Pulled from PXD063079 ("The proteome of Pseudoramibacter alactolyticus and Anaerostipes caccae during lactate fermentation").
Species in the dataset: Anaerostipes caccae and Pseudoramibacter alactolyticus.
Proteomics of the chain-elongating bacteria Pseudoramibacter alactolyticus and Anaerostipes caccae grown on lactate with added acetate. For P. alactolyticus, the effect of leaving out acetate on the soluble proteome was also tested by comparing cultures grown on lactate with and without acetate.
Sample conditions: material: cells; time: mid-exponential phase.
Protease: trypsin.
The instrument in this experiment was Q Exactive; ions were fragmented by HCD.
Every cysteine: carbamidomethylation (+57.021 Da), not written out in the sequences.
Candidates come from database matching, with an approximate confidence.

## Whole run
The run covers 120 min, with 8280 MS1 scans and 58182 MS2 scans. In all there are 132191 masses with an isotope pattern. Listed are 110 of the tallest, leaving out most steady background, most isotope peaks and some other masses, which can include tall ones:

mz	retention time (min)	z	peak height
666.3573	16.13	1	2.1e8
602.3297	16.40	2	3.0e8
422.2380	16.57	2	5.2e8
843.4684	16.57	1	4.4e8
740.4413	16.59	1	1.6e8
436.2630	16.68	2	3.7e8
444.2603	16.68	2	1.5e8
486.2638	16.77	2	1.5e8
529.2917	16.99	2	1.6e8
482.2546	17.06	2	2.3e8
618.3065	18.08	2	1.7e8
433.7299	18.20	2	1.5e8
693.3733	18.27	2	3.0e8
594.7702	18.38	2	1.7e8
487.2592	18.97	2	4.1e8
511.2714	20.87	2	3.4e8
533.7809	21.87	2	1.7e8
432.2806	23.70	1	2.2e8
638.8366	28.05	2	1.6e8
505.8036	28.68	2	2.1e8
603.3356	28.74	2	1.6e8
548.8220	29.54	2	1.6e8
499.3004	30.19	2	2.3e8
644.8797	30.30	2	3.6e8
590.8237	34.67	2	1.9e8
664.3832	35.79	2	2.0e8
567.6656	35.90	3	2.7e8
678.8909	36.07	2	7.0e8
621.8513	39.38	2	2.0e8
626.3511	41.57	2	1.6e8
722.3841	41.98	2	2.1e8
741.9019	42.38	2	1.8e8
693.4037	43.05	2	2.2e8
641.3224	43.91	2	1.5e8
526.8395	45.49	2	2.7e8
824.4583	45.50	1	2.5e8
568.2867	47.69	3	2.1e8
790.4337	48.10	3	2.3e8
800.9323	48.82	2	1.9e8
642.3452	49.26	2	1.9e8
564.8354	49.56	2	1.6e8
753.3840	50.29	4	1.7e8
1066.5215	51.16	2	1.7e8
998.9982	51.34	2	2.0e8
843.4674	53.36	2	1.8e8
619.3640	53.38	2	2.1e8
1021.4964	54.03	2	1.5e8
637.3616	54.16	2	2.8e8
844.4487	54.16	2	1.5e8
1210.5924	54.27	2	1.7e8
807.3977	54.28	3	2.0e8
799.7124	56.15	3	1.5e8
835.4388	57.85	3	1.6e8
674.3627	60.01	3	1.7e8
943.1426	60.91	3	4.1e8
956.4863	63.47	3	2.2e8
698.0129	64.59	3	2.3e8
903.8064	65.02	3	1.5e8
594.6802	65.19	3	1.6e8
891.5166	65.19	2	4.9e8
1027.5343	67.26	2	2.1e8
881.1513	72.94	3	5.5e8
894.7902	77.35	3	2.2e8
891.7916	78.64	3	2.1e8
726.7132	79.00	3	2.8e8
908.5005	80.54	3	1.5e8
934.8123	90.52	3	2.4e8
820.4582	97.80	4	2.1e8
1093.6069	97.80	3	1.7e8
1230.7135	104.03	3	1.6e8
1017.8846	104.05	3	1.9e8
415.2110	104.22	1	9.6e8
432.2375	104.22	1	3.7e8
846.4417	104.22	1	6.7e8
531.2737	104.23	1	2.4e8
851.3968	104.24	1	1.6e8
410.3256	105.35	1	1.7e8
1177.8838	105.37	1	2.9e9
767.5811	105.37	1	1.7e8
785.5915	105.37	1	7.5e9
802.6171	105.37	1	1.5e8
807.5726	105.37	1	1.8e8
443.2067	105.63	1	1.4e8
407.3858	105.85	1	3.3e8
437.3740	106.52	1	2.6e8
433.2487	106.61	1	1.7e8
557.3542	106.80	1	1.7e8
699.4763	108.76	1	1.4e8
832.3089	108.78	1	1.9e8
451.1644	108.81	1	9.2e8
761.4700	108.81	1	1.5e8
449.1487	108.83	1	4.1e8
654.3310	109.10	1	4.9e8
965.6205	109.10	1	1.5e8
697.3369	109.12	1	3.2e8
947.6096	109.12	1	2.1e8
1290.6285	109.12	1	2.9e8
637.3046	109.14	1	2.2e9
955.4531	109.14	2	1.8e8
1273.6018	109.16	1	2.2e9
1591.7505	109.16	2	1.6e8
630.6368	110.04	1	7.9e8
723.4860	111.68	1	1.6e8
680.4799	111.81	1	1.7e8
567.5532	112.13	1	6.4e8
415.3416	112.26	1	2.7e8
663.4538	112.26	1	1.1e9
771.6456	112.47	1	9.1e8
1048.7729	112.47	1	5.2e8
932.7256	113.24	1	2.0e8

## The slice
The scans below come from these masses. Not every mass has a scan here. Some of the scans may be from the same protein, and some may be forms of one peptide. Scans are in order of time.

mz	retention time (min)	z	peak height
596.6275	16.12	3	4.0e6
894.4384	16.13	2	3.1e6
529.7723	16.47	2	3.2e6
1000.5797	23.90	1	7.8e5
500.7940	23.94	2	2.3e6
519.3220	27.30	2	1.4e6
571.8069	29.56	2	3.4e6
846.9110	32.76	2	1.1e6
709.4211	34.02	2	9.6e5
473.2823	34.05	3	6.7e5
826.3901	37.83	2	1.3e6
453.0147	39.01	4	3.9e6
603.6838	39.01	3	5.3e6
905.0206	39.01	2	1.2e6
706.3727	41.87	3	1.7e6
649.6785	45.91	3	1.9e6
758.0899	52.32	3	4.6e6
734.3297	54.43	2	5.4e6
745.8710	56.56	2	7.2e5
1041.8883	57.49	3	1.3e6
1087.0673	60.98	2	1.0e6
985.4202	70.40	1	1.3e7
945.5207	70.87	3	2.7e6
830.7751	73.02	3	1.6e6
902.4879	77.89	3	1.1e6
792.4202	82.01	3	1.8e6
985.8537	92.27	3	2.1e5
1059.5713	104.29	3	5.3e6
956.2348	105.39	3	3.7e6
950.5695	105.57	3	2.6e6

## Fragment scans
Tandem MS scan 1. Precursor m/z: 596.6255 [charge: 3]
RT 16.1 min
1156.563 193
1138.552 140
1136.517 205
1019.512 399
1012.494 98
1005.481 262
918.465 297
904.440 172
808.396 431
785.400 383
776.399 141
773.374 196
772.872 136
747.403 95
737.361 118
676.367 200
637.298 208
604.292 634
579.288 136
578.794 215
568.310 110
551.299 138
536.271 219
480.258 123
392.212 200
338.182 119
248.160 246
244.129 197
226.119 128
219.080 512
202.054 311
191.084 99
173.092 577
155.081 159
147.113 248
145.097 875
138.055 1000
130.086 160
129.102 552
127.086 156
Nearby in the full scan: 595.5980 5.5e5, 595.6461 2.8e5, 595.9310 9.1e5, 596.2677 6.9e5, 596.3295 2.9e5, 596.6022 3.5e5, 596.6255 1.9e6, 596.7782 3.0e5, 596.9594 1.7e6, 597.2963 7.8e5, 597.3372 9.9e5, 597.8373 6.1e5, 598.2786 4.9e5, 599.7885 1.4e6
Peak labels: 129.102 (y1-H2O+), 130.086 (y1-NH3+), 145.097 (a2+), 147.113 (y1+), 155.081 (b2-H2O+), 173.092 (b2+), 226.119 (b3-H2O+), 244.129 (b3+), 338.182 (internal SIH), 392.212 (y4+), 604.292 (y6+), 637.298 (y12++), 737.361 (y14++), 772.872 (y15++), 773.374 (y15++ iso1), 808.396 (y16++), 904.440 (y9+), 1005.481 (y10+), 1136.517 (y11+)
First choice: TAAASIHMTGKDPDSSAK 99%
Protein: ATP synthase subunit C (HMP0721_0817, E6MFQ6)

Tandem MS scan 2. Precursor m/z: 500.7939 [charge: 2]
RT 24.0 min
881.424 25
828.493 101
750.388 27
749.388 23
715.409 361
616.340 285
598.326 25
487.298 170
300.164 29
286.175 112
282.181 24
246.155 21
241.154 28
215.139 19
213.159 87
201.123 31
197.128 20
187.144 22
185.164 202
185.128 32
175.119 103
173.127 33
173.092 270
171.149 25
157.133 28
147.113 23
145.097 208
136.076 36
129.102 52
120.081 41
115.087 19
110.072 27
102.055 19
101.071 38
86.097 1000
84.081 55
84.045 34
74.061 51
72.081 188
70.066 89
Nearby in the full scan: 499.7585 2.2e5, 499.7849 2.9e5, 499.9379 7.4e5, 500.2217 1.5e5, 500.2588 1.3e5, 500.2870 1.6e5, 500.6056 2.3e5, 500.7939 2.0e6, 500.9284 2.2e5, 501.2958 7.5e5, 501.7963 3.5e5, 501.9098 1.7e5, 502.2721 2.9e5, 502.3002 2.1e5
Peak labels: 72.081 (imm(V)), 74.061 (a1+), 84.045 (imm(E-H2O)), 86.097 (imm(L/I)), 102.055 (imm(E)), 145.097 (a2+), 157.133 (internal AI-CO), 173.092 (b2+), 175.119 (y1+), 185.128 (internal AI), 185.164 (internal IV-CO), 213.159 (internal IV), 246.155 (y2+), 286.175 (b3+), 300.164 (y3-NH3+), 487.298 (y5+), 598.326 (y6-H2O+), 616.340 (y6+), 715.409 (y7+), 828.493 (y8+)
First choice: TAIVEGLAAR 99%
Protein: Chaperone protein ClpB (clpB, E6MFS1)

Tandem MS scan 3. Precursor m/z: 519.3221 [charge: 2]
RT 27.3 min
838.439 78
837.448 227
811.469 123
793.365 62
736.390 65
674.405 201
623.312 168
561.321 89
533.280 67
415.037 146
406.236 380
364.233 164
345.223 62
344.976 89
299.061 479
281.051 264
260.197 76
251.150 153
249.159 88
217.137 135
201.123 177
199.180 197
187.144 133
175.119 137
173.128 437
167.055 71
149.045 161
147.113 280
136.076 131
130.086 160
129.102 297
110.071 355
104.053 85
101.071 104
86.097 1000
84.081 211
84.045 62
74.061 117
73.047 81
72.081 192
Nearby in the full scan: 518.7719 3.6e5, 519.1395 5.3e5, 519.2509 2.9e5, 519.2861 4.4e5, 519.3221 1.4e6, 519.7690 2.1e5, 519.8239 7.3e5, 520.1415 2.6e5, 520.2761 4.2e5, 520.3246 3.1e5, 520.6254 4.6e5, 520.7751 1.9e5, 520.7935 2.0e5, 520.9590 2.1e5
Peak labels: 74.061 (imm(T)), 84.045 (imm(E-H2O)), 84.081 (imm(K-NH3)), 86.097 (imm(L/I)), 110.071 (imm(H)), 129.102 (y1-H2O+), 130.086 (y1-NH3+), 147.113 (y1+), 199.180 (a2+), 251.150 (internal LH), 260.197 (y2+), 364.233 (b3+), 406.236 (y7++), 561.321 (y5+), 674.405 (y6+), 811.469 (y7+)
First choice: LLHLEATLK 99%
Protein: Chaperone protein ClpB (clpB, E6MFS1)

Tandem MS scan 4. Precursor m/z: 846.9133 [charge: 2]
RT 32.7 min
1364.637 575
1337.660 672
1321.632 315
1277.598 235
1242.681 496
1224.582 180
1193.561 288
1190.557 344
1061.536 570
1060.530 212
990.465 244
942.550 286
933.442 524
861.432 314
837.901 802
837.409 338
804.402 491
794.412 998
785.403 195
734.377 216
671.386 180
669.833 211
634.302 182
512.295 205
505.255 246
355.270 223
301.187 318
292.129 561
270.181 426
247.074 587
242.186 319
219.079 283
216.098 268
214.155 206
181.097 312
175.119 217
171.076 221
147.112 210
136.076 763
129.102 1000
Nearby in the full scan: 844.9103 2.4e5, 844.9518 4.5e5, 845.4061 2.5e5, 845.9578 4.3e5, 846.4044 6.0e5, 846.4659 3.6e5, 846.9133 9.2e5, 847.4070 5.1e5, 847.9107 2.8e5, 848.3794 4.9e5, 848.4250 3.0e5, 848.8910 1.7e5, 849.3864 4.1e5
Peak labels: 175.119 (y1+), 216.098 (b3+), 512.295 (y4+), 837.901 (p-H2O++), 861.432 (y7+), 990.465 (y8+), 1190.557 (y10+), 1277.598 (y11+), 1364.637 (y12+)
First choice: TGGISSSIESFDHTVR 95%
Protein: Peptidase M16 inactive domain protein (HMP0721_0446, E6MEL3)

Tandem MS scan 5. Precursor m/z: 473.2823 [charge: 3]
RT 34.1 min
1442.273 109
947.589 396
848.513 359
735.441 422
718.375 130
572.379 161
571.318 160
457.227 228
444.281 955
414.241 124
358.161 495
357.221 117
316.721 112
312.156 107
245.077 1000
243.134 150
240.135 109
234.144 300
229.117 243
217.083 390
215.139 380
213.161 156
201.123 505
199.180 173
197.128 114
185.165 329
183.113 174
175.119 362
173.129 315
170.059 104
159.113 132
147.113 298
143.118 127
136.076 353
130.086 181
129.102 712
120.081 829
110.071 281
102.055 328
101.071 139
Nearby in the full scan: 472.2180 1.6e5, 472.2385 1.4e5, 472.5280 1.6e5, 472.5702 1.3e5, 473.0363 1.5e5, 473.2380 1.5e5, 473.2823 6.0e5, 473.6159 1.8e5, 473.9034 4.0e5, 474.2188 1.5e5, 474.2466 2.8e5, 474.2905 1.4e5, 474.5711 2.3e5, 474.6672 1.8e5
Peak labels: 102.055 (imm(E)), 129.102 (y1-H2O+), 130.086 (y1-NH3+), 136.076 (imm(Y)), 147.113 (y1+), 201.123 (a2+), 229.117 (b2+), 234.144 (y2+), 358.161 (b3+), 444.281 (y4+), 457.227 (internal DEIV), 572.379 (y5+), 735.441 (y6+), 848.513 (y7+), 947.589 (y8+)
First choice: IDEIVLYKPLSK 99%
Protein: Chaperone protein ClpB (clpB, E6MFS1)

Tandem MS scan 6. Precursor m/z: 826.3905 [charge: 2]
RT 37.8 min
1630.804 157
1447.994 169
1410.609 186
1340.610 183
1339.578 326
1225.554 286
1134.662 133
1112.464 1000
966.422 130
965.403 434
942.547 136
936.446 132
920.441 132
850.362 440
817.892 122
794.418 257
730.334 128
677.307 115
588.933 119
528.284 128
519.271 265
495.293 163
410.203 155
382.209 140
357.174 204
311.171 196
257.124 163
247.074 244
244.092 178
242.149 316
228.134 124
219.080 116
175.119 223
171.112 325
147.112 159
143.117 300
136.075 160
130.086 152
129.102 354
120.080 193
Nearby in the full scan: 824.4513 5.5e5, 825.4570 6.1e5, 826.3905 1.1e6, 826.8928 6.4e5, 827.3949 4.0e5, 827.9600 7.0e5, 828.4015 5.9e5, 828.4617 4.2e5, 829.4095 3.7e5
Peak labels: 120.080 (imm(F)), 143.117 (a2+), 171.112 (b2+), 175.119 (y1+), 228.134 (internal NL), 242.149 (b3+), 257.124 (internal AAN), 410.203 (b5-NH3+), 519.271 (y4+), 817.892 (p-NH3++), 850.362 (y7+), 965.403 (y8+), 1112.464 (y9+), 1225.554 (y10+), 1339.578 (y11+), 1410.609 (y12+)
First choice: AVAANLFDSEDNMVR 99%
Protein: Chaperone protein ClpB (clpB, E6MFS1)

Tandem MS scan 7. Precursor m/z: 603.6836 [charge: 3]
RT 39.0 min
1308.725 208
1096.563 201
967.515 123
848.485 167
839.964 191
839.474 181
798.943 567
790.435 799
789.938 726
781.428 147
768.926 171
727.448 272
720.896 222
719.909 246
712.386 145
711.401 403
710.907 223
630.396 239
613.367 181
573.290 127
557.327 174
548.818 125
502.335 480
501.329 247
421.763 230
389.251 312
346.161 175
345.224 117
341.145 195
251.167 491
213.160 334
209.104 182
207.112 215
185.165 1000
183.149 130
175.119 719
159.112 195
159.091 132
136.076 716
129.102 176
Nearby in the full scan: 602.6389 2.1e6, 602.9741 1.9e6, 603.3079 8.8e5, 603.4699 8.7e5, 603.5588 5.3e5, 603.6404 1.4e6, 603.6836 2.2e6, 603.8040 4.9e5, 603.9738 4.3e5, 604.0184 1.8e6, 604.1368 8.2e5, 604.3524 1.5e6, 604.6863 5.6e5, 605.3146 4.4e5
Peak labels: 175.119 (y1+), 185.165 (a2+), 213.160 (b2+), 251.167 (y4++), 421.763 (y7++), 501.329 (y4+), 548.818 (y9-NH3++), 557.327 (y9++), 710.907 (y12-H2O++), 711.401 (y12-NH3++), 719.909 (y12++), 789.938 (y14-H2O++), 790.435 (y14-NH3++), 798.943 (y14++), 839.474 (y15-H2O++), 839.964 (y15-NH3++), 848.485 (y15++), 967.515 (b9+), 1308.725 (b12+)
First choice: LVGTPLDRDIIDGLRR 90%
Protein: Glycerol-3-phosphate dehydrogenase (HMP0721_1682, E6MHX7)

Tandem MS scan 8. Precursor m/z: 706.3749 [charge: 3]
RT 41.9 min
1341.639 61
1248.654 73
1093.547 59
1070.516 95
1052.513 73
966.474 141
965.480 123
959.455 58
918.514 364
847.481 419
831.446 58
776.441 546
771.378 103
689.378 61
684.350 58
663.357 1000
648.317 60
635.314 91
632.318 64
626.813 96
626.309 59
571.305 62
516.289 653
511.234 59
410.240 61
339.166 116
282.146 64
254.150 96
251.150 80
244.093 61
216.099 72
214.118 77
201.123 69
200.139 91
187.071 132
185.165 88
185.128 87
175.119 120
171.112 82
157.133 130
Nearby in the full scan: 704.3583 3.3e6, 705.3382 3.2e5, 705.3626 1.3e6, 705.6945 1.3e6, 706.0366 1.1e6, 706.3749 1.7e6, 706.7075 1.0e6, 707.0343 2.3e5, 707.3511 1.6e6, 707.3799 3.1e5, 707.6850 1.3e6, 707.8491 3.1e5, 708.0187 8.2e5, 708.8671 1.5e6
Peak labels: 157.133 (internal AL-CO), 171.112 (internal GI), 175.119 (y1+), 185.128 (internal AL), 187.071 (b2+), 216.099 (internal SQ), 251.150 (internal LH), 282.146 (b3-H2O+), 339.166 (b4-H2O+), 516.289 (y5+), 626.309 (b12-H2O++), 626.813 (b12-H2O++ iso1), 635.314 (b12++), 663.357 (y6+), 776.441 (y7+), 847.481 (y8+), 918.514 (y9+), 965.480 (b9-H2O+), 966.474 (b9-NH3+), 1052.513 (b10-H2O+), 1070.516 (b10+)
First choice: EGIGVLHYNSQAALFGQGVR via the M+1 peak 90%
Protein: Glycerol-3-phosphate dehydrogenase (HMP0721_1682, E6MHX7)

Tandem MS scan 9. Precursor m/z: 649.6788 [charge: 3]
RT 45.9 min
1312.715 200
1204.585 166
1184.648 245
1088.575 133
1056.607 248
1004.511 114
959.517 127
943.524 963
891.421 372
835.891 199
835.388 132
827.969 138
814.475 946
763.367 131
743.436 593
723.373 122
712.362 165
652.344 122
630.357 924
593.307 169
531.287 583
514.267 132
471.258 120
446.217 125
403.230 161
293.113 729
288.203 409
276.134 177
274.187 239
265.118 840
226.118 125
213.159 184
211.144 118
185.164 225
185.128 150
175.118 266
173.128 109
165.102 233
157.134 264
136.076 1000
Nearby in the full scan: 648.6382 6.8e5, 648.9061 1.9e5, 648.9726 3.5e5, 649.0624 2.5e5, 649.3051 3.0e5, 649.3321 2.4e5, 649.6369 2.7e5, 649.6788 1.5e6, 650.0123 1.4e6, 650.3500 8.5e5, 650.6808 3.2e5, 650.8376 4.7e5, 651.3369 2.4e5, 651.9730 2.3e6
Peak labels: 136.076 (imm(Y)), 157.134 (internal AI-CO), 175.118 (y1+), 185.128 (internal AI), 185.164 (internal IV-CO), 213.159 (internal IV), 265.118 (a2+), 274.187 (y2+), 293.113 (b2+), 403.230 (y3+), 446.217 (b7++), 471.258 (internal VDKQ), 514.267 (y4-NH3+), 531.287 (y4+), 630.357 (y5+), 743.436 (y6+), 763.367 (b6+), 814.475 (y7+), 827.969 (y14++), 891.421 (b7+), 943.524 (y8+), 1004.511 (b8+), 1056.607 (y9+), 1184.648 (y10+), 1204.585 (b10+), 1312.715 (y11+)
First choice: YEVDKQQIEAIVQEVR 99%
Protein: Chaperone protein ClpB (clpB, E6MFS1)

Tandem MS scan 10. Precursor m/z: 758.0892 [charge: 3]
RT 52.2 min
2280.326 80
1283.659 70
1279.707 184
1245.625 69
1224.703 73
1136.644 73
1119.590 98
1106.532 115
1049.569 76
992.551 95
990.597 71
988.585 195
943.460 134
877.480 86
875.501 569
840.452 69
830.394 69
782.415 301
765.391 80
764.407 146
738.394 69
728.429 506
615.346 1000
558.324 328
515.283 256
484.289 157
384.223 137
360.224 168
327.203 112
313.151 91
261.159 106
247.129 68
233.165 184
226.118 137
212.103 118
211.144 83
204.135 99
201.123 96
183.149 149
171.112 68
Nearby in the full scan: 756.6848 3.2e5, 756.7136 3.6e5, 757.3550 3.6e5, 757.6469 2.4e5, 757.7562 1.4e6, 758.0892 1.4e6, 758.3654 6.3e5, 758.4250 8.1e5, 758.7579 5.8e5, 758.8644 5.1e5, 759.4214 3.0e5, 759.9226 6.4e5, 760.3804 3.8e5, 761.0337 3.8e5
Peak labels: 171.112 (internal GI), 183.149 (internal PI-CO), 204.135 (y2+), 211.144 (internal PI), 212.103 (internal NP), 233.165 (internal FL-CO), 261.159 (internal FL), 313.151 (internal GPTG), 360.224 (y4+), 484.289 (b5+), 558.324 (y6+), 615.346 (y7+), 728.429 (y8+), 764.407 (b8-H2O+), 765.391 (b8-NH3+), 782.415 (b8+), 875.501 (y9+), 988.585 (y10+), 992.551 (b10+), 1049.569 (b11+), 1119.590 (b12-NH3+), 1279.707 (y13+), 1283.659 (b13+)
First choice: AGIKNPNSPIGSFLFLGPTGVGK via the M+1 peak 99%
Protein: Chaperone protein ClpB (clpB, E6MFS1)

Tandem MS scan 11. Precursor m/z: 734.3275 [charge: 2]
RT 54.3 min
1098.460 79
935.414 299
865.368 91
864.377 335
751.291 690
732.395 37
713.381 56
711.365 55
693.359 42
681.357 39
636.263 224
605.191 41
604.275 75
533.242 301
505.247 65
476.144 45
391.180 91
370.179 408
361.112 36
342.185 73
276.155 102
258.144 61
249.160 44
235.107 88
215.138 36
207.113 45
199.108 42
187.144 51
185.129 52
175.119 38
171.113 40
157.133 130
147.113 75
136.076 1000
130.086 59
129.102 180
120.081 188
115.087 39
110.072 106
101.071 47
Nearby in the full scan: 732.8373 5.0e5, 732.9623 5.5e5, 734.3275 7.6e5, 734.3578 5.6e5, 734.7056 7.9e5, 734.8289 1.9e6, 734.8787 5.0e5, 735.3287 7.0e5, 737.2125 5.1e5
Peak labels: 101.071 (imm(Q)), 129.102 (y1-H2O+), 130.086 (y1-NH3+), 147.113 (y1+), 258.144 (y2-H2O+), 276.155 (y2+), 505.247 (a5+), 533.242 (b5+), 604.275 (b6+), 636.263 (y5+), 864.377 (y7+), 935.414 (y8+)
First choice: GQSLM[+15.9949]ADLEACEK 75%; else GQSLM[+15.9949]ALDEACEK 5%
Protein: Inosose isomerase (iolI, B0MA88, Anaerostipes caccae), if the peptide is right

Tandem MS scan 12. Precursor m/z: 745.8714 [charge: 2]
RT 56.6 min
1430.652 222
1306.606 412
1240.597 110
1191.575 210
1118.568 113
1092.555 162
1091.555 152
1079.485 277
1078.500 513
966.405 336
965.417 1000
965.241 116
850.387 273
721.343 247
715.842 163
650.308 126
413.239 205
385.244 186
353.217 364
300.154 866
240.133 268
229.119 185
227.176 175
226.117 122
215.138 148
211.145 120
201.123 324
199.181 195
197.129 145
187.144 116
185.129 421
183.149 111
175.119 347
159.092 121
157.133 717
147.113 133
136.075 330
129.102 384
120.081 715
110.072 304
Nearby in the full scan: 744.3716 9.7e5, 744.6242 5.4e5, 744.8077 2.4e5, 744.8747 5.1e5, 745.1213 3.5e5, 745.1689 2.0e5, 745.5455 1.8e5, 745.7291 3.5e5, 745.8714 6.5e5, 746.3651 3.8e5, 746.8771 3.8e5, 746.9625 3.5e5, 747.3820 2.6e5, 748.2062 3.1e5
Peak labels: 157.133 (a2+), 175.119 (y1+), 185.129 (b2+), 199.181 (internal LI-CO), 201.123 (internal ID-CO), 227.176 (internal LI), 229.119 (internal ID), 300.154 (b3+), 385.244 (a4+), 413.239 (b4+), 650.308 (y5+), 721.343 (y6+), 850.387 (y7+), 965.417 (y8+), 1078.500 (y9+), 1191.575 (y10+), 1306.606 (y11+)
First choice: AIDLIDEACAMIR 99%
Protein: Chaperone protein ClpB (clpB, E6MFS1)

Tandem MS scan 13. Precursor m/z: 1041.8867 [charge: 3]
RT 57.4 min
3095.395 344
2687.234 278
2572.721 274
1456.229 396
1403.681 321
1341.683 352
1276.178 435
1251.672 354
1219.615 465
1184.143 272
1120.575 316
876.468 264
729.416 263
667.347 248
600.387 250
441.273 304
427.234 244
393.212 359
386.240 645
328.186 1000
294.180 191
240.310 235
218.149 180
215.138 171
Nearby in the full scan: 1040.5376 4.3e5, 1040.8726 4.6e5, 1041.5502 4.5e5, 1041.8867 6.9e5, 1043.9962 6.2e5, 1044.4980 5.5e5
Peak labels: 215.138 (internal LT), 218.149 (y2+), 328.186 (b3+), 386.240 (y4+), 441.273 (b4+), 729.416 (y7+), 876.468 (y8+), 1219.615 (y21++), 1276.178 (y22++), 1341.683 (y23++)
First choice: IVDLMLAQVQN[+0.9840]RLDEQELHFELTPAAK via the M+1 peak 50%; else IVDLMLAQVQNRLDEQ[+0.9840]ELHFELTPAAK via the M+1 peak 15%; else IVDLMLAQVQ[+0.9840]NRLDEQELHFELTPAAK via the M+1 peak 15%; else IVDLMLAQ[+0.9840]VQNRLDEQELHFELTPAAK via the M+1 peak 10%
Protein: Chaperone protein ClpB (clpB, E6MFS1)

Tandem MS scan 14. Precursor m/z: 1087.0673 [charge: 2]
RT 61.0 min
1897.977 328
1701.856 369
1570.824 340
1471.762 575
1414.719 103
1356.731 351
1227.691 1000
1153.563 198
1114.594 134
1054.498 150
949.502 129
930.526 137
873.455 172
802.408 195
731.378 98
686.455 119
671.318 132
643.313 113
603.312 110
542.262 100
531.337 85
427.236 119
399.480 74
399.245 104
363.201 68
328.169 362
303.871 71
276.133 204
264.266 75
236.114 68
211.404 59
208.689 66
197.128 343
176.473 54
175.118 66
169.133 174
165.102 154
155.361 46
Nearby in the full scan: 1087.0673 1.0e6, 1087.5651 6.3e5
Peak labels: 169.133 (internal PV-CO), 175.118 (y1+), 197.128 (internal PV), 276.133 (b2+), 328.169 (internal PVM), 427.236 (internal PVMV), 542.262 (internal PVMVD), 686.455 (y6+), 930.526 (y8+), 949.502 (y17++), 1227.691 (y11+), 1356.731 (y12+), 1471.762 (y13+), 1570.824 (y14+), 1701.856 (y15+), 1897.977 (y17+)
First choice: FQPVMVDEPTVEDTIAILR 99%
Protein: Chaperone protein ClpB (clpB, E6MFS1)

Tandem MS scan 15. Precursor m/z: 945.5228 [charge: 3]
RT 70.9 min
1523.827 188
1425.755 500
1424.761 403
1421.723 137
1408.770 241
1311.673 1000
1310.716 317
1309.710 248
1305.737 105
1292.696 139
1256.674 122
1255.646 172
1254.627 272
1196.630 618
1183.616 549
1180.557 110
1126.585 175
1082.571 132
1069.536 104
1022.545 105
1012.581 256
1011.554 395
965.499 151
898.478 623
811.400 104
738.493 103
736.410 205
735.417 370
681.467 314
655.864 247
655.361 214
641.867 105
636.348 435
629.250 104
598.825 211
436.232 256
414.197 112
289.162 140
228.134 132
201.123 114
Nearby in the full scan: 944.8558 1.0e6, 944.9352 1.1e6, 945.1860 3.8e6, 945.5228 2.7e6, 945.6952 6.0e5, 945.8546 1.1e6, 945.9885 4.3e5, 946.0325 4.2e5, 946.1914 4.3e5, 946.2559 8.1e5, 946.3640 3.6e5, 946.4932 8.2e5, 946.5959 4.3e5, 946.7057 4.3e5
Peak labels: 201.123 (internal VT), 228.134 (internal LN), 289.162 (y3+), 436.232 (y4+), 598.825 (b12++), 636.348 (y6+), 655.361 (b13++), 655.864 (b13++ iso1), 681.467 (b6+), 735.417 (y7+), 738.493 (b7+), 898.478 (y8+), 1011.554 (y9+), 1082.571 (b11+), 1126.585 (y10+), 1183.616 (y11+), 1196.630 (b12+), 1292.696 (b13-NH3+), 1309.710 (b13+), 1310.716 (b13+ iso1), 1311.673 (y13+), 1408.770 (b14+), 1424.761 (y14+), 1425.755 (y14+ iso1), 1523.827 (y15+)
First choice: KLLNLVGGGDDNIVLGAGDLYVTVFGGR via the M+2 peak 90%
Protein: Glycerol-3-phosphate dehydrogenase (HMP0721_1682, E6MHX7)

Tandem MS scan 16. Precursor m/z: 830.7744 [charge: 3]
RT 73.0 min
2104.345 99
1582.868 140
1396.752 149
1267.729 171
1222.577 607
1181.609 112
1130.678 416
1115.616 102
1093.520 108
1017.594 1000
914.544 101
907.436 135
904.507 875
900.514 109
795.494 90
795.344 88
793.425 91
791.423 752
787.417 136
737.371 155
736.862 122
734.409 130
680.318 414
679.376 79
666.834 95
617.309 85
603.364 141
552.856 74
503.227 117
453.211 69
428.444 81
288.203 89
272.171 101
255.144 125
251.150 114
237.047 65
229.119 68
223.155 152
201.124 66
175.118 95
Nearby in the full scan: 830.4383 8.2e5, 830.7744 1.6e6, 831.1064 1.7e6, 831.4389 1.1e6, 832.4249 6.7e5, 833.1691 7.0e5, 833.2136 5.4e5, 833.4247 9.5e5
Peak labels: 175.118 (y1+), 201.124 (internal IS), 223.155 (internal HL-CO), 229.119 (internal VE), 251.150 (internal HL), 255.144 (y2-NH3+), 272.171 (y2+), 453.211 (internal SVEH), 503.227 (b4+), 603.364 (y5+), 680.318 (b11++), 734.409 (y6+), 736.862 (b12++), 791.423 (y7+), 904.507 (y8+), 907.436 (b7+), 1017.594 (y9+), 1093.520 (b9+), 1130.678 (y10+), 1222.577 (b10+), 1267.729 (y11+), 1396.752 (y12+), 1582.868 (y14+)
First choice: KMQDQYISVEHLLLGMFALPR via the M+1 peak 99%
Protein: Chaperone protein ClpB (clpB, E6MFS1)

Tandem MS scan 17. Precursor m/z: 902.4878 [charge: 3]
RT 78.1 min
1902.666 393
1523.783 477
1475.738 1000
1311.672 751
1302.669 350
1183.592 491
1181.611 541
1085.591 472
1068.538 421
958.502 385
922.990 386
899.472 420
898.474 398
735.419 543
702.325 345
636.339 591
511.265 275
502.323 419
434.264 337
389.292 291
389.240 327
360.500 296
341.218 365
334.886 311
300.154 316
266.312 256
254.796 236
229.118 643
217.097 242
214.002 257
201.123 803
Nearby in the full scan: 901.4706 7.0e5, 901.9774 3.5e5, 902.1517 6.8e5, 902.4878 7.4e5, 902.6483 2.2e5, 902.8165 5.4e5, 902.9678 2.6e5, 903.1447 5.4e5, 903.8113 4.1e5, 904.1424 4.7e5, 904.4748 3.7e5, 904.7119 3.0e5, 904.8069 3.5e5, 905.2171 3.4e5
Peak labels: 341.218 (b3+), 636.339 (y6+), 735.419 (y7+), 898.474 (y8+), 899.472 (y8+ iso1), 1068.538 (b11+), 1181.611 (b12+), 1183.592 (y11+), 1311.672 (y13+)
First choice: LLNLVGGGDDNIVLGAGDLYVTVFGGR via the M+1 peak 90%
Protein: Glycerol-3-phosphate dehydrogenase (HMP0721_1682, E6MHX7)

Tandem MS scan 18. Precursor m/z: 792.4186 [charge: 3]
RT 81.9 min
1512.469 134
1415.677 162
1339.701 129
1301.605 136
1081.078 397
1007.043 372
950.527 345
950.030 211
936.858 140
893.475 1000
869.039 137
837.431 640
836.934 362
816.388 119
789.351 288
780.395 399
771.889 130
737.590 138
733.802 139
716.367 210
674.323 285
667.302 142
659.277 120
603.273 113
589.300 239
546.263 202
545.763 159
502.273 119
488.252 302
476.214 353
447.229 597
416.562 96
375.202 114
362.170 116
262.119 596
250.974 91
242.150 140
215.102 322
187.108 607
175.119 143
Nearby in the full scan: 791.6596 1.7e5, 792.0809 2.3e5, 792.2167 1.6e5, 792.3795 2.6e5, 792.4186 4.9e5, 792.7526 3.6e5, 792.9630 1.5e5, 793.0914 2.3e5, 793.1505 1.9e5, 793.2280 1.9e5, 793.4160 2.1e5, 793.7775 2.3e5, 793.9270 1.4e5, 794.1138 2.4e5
Peak labels: 175.119 (y1+), 187.108 (a2+), 215.102 (b2+), 242.150 (internal LQ), 262.119 (internal FN), 362.170 (b3+), 375.202 (internal FNI), 447.229 (y4+), 476.214 (b4+), 488.252 (y9++), 545.763 (y10++), 546.263 (y10++ iso1), 589.300 (b5+), 603.273 (y11++), 716.367 (y13++), 771.889 (y14-NH3++), 780.395 (y14++), 836.934 (y15++), 837.431 (y15++ iso1), 893.475 (y16++), 950.030 (y17++), 950.527 (y17++ iso1), 1007.043 (y18++), 1301.605 (y12-NH3+)
First choice: DVFNILLQILDDGRVTDSQGR via the M+1 peak 99%
Protein: Chaperone protein ClpB (clpB, E6MFS1)

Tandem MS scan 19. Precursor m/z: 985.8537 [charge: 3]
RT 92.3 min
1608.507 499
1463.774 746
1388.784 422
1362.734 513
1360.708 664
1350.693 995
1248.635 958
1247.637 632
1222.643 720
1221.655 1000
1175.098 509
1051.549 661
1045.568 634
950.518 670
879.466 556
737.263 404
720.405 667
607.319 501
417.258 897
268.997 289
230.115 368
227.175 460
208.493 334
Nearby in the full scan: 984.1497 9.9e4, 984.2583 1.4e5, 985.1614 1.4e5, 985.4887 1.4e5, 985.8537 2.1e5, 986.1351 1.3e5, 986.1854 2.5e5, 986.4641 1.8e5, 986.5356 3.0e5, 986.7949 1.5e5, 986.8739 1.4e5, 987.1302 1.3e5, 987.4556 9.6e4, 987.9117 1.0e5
Peak labels: 417.258 (y3+), 607.319 (b5+), 720.405 (b6+), 879.466 (y7+), 950.518 (y8+), 1045.568 (b9+), 1051.549 (y9+), 1221.655 (y11+), 1247.637 (b11+), 1248.635 (b11+ iso1), 1350.693 (y12+), 1360.708 (b12+), 1463.774 (y13+)
First choice: VLQEHLPDLMALMIEGITASLFDNRK via the M+1 peak 90%
Protein: Peptidase M16 inactive domain protein (HMP0721_0446, E6MEL3)

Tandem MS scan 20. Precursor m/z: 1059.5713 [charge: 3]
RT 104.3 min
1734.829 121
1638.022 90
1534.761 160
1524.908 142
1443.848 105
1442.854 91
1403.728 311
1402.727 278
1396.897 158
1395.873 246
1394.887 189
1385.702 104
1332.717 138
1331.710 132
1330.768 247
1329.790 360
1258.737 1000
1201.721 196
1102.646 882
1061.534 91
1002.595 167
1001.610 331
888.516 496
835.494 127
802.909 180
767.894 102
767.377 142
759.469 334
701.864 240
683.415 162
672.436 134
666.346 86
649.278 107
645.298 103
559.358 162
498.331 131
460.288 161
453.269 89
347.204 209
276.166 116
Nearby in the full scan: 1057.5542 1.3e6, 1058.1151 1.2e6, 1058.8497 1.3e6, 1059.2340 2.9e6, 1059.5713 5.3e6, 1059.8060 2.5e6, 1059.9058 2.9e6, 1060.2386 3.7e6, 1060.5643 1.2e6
Peak labels: 276.166 (y2+), 347.204 (y3+), 460.288 (y4+), 498.331 (b5+), 559.358 (y5+), 672.436 (y6+), 683.415 (b7+), 759.469 (y7+), 835.494 (b9-H2O+), 888.516 (y8+), 1001.610 (y9+), 1102.646 (y10+), 1201.721 (y11+), 1258.737 (y12+), 1329.790 (y13+), 1331.710 (b13+), 1332.717 (b13+ iso1), 1385.702 (b14-NH3+), 1402.727 (b14+), 1403.728 (b14+ iso1), 1442.854 (y14+), 1443.848 (y14+ iso1)
First choice: IGTLLGQGLSFEDAMAELAGVTLESIVIATR via the M+1 peak 99%
Protein: Glycerol-3-phosphate dehydrogenase (HMP0721_1682, E6MHX7)

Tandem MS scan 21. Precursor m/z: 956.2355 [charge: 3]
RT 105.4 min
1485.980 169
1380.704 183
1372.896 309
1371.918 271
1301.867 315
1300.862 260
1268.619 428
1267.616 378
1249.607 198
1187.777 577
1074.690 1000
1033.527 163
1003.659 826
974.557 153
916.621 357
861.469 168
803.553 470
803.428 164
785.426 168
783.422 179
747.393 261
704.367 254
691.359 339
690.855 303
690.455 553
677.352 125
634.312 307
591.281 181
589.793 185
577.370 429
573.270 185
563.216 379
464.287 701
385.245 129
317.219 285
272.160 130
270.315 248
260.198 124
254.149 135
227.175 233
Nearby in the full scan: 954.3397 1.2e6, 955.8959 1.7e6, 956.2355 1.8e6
Peak labels: 227.175 (internal IL), 254.149 (b3-H2O+), 260.198 (y2+), 272.160 (b3+), 317.219 (y3+), 385.245 (internal TALV), 464.287 (y4+), 573.270 (b6-H2O+), 577.370 (y5+), 591.281 (b6+), 690.455 (y6+), 704.367 (b7+), 785.426 (b8-H2O+), 803.428 (b8+), 803.553 (y7+), 916.621 (y8+), 1003.659 (y9+), 1033.527 (b10+), 1074.690 (y10+), 1187.777 (y11+), 1249.607 (b12-H2O+), 1267.616 (b12+), 1268.619 (b12+ iso1), 1300.862 (y12+), 1301.867 (y12+ iso1), 1371.918 (y13+), 1380.704 (b13+)
First choice: GITM[+15.9949]TALVETYAILALLASILLLFGIK via the M+2 peak 99%
Protein: ATP synthase subunit C (HMP0721_0817, E6MFQ6)

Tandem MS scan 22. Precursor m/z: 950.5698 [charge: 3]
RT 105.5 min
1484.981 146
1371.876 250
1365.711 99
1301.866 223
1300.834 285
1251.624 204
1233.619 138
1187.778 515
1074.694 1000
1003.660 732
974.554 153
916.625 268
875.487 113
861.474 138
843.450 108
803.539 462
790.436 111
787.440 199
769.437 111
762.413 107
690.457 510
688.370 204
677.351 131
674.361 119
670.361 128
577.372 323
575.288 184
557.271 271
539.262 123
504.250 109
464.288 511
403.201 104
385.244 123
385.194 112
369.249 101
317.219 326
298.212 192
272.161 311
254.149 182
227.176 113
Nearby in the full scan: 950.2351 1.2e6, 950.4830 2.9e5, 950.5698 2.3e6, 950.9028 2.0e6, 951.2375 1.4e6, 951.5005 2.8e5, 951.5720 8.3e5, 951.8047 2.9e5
Peak labels: 227.176 (internal IL), 254.149 (b3-H2O+), 272.161 (b3+), 298.212 (internal AIL), 317.219 (y3+), 369.249 (internal AILA), 385.194 (b4-H2O+), 385.244 (internal TALV), 403.201 (b4+), 464.288 (y4+), 504.250 (b5+), 557.271 (b6-H2O+), 575.288 (b6+), 577.372 (y5+), 670.361 (b7-H2O+), 688.370 (b7+), 690.457 (y6+), 787.440 (b8+), 803.539 (y7+), 916.625 (y8+), 1003.660 (y9+), 1074.694 (y10+), 1187.778 (y11+), 1233.619 (b12-H2O+), 1251.624 (b12+), 1484.981 (y14+)
First choice: GITMTALVETYAILALLASILLLFGIK via the M+1 peak 99%
Protein: ATP synthase subunit C (HMP0721_0817, E6MFQ6)

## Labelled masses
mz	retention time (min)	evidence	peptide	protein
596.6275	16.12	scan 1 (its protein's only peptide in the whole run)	TAAASIHMTGKDPDSSAK	ATP synthase subunit C (E6MFQ6) (rests on one peptide)
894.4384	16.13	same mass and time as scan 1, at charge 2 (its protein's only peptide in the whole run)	TAAASIHMTGKDPDSSAK	ATP synthase subunit C (E6MFQ6) (rests on one peptide)
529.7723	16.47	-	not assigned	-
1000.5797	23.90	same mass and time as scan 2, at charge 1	TAIVEGLAAR	clpB
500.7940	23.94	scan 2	TAIVEGLAAR	clpB
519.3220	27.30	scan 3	LLHLEATLK	clpB
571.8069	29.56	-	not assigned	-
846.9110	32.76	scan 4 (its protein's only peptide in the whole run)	TGGISSSIESFDHTVR	Peptidase M16 inactive domain protein (E6MEL3) (rests on one peptide)
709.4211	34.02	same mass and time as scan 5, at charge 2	IDEIVLYKPLSK	clpB
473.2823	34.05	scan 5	IDEIVLYKPLSK	clpB
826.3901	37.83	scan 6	AVAANLFDSEDNMVR	clpB
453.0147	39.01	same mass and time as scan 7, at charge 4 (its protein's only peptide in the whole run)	LVGTPLDRDIIDGLRR	Glycerol-3-phosphate dehydrogenase (E6MHX7) (rests on one peptide)
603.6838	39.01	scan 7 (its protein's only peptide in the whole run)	LVGTPLDRDIIDGLRR	Glycerol-3-phosphate dehydrogenase (E6MHX7) (rests on one peptide)
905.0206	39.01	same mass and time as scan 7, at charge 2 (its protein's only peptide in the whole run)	LVGTPLDRDIIDGLRR	Glycerol-3-phosphate dehydrogenase (E6MHX7) (rests on one peptide)
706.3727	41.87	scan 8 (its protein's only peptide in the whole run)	EGIGVLHYNSQAALFGQGVR via the M+1 peak	Glycerol-3-phosphate dehydrogenase (E6MHX7) (rests on one peptide)
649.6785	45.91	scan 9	YEVDKQQIEAIVQEVR	clpB
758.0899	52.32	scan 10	AGIKNPNSPIGSFLFLGPTGVGK via the M+1 peak	clpB
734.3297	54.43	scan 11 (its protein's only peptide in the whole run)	GQSLM[+15.9949]ADLEACEK (uncertain)	iolI, if the peptide is right (rests on one peptide)
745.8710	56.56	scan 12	AIDLIDEACAMIR	clpB
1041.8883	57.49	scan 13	IVDLMLAQVQN[+0.9840]RLDEQELHFELTPAAK via the M+1 peak (uncertain)	clpB
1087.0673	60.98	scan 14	FQPVMVDEPTVEDTIAILR	clpB
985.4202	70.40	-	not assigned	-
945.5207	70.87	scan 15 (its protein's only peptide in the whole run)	KLLNLVGGGDDNIVLGAGDLYVTVFGGR via the M+2 peak	Glycerol-3-phosphate dehydrogenase (E6MHX7) (rests on one peptide)
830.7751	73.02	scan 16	KMQDQYISVEHLLLGMFALPR via the M+1 peak	clpB
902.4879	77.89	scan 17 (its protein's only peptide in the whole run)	LLNLVGGGDDNIVLGAGDLYVTVFGGR via the M+1 peak	Glycerol-3-phosphate dehydrogenase (E6MHX7) (rests on one peptide)
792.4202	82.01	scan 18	DVFNILLQILDDGRVTDSQGR via the M+1 peak	clpB
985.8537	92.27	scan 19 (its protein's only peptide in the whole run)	VLQEHLPDLMALMIEGITASLFDNRK via the M+1 peak	Peptidase M16 inactive domain protein (E6MEL3) (rests on one peptide)
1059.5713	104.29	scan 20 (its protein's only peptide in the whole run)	IGTLLGQGLSFEDAMAELAGVTLESIVIATR via the M+1 peak	Glycerol-3-phosphate dehydrogenase (E6MHX7) (rests on one peptide)
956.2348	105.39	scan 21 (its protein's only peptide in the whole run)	GITM[+15.9949]TALVETYAILALLASILLLFGIK via the M+2 peak	ATP synthase subunit C (E6MFQ6) (rests on one peptide)
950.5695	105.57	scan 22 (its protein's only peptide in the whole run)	GITMTALVETYAILALLASILLLFGIK via the M+1 peak	ATP synthase subunit C (E6MFQ6) (rests on one peptide)

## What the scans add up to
- Scans 1, 21 and 22: 2 peptides of ATP synthase subunit C (HMP0721_0817, E6MFQ6). These scans cover residues 112-156 of its 156 residues.
- Scans 2, 3, 5, 6, 9, 10, 12, 13, 14, 16 and 18: 11 peptides of Chaperone protein ClpB (clpB, E6MFS1). These scans cover residues 103-123, 134-149, 218-227, 338-356, 395-407, 567-575, 597-619, 625-639, 693-713, 767-778 and 784-810 of its 866 residues.
- Scans 4 and 19: 2 peptides of Peptidase M16 inactive domain protein (HMP0721_0446, E6MEL3). These scans cover residues 608-623 and 637-662 of its 978 residues.
- Scans 7, 8, 15, 17 and 20: 5 peptides of Glycerol-3-phosphate dehydrogenase (HMP0721_1682, E6MHX7). These scans cover residues 36-51, 221-240, 244-271 and 275-305 of its 353 residues.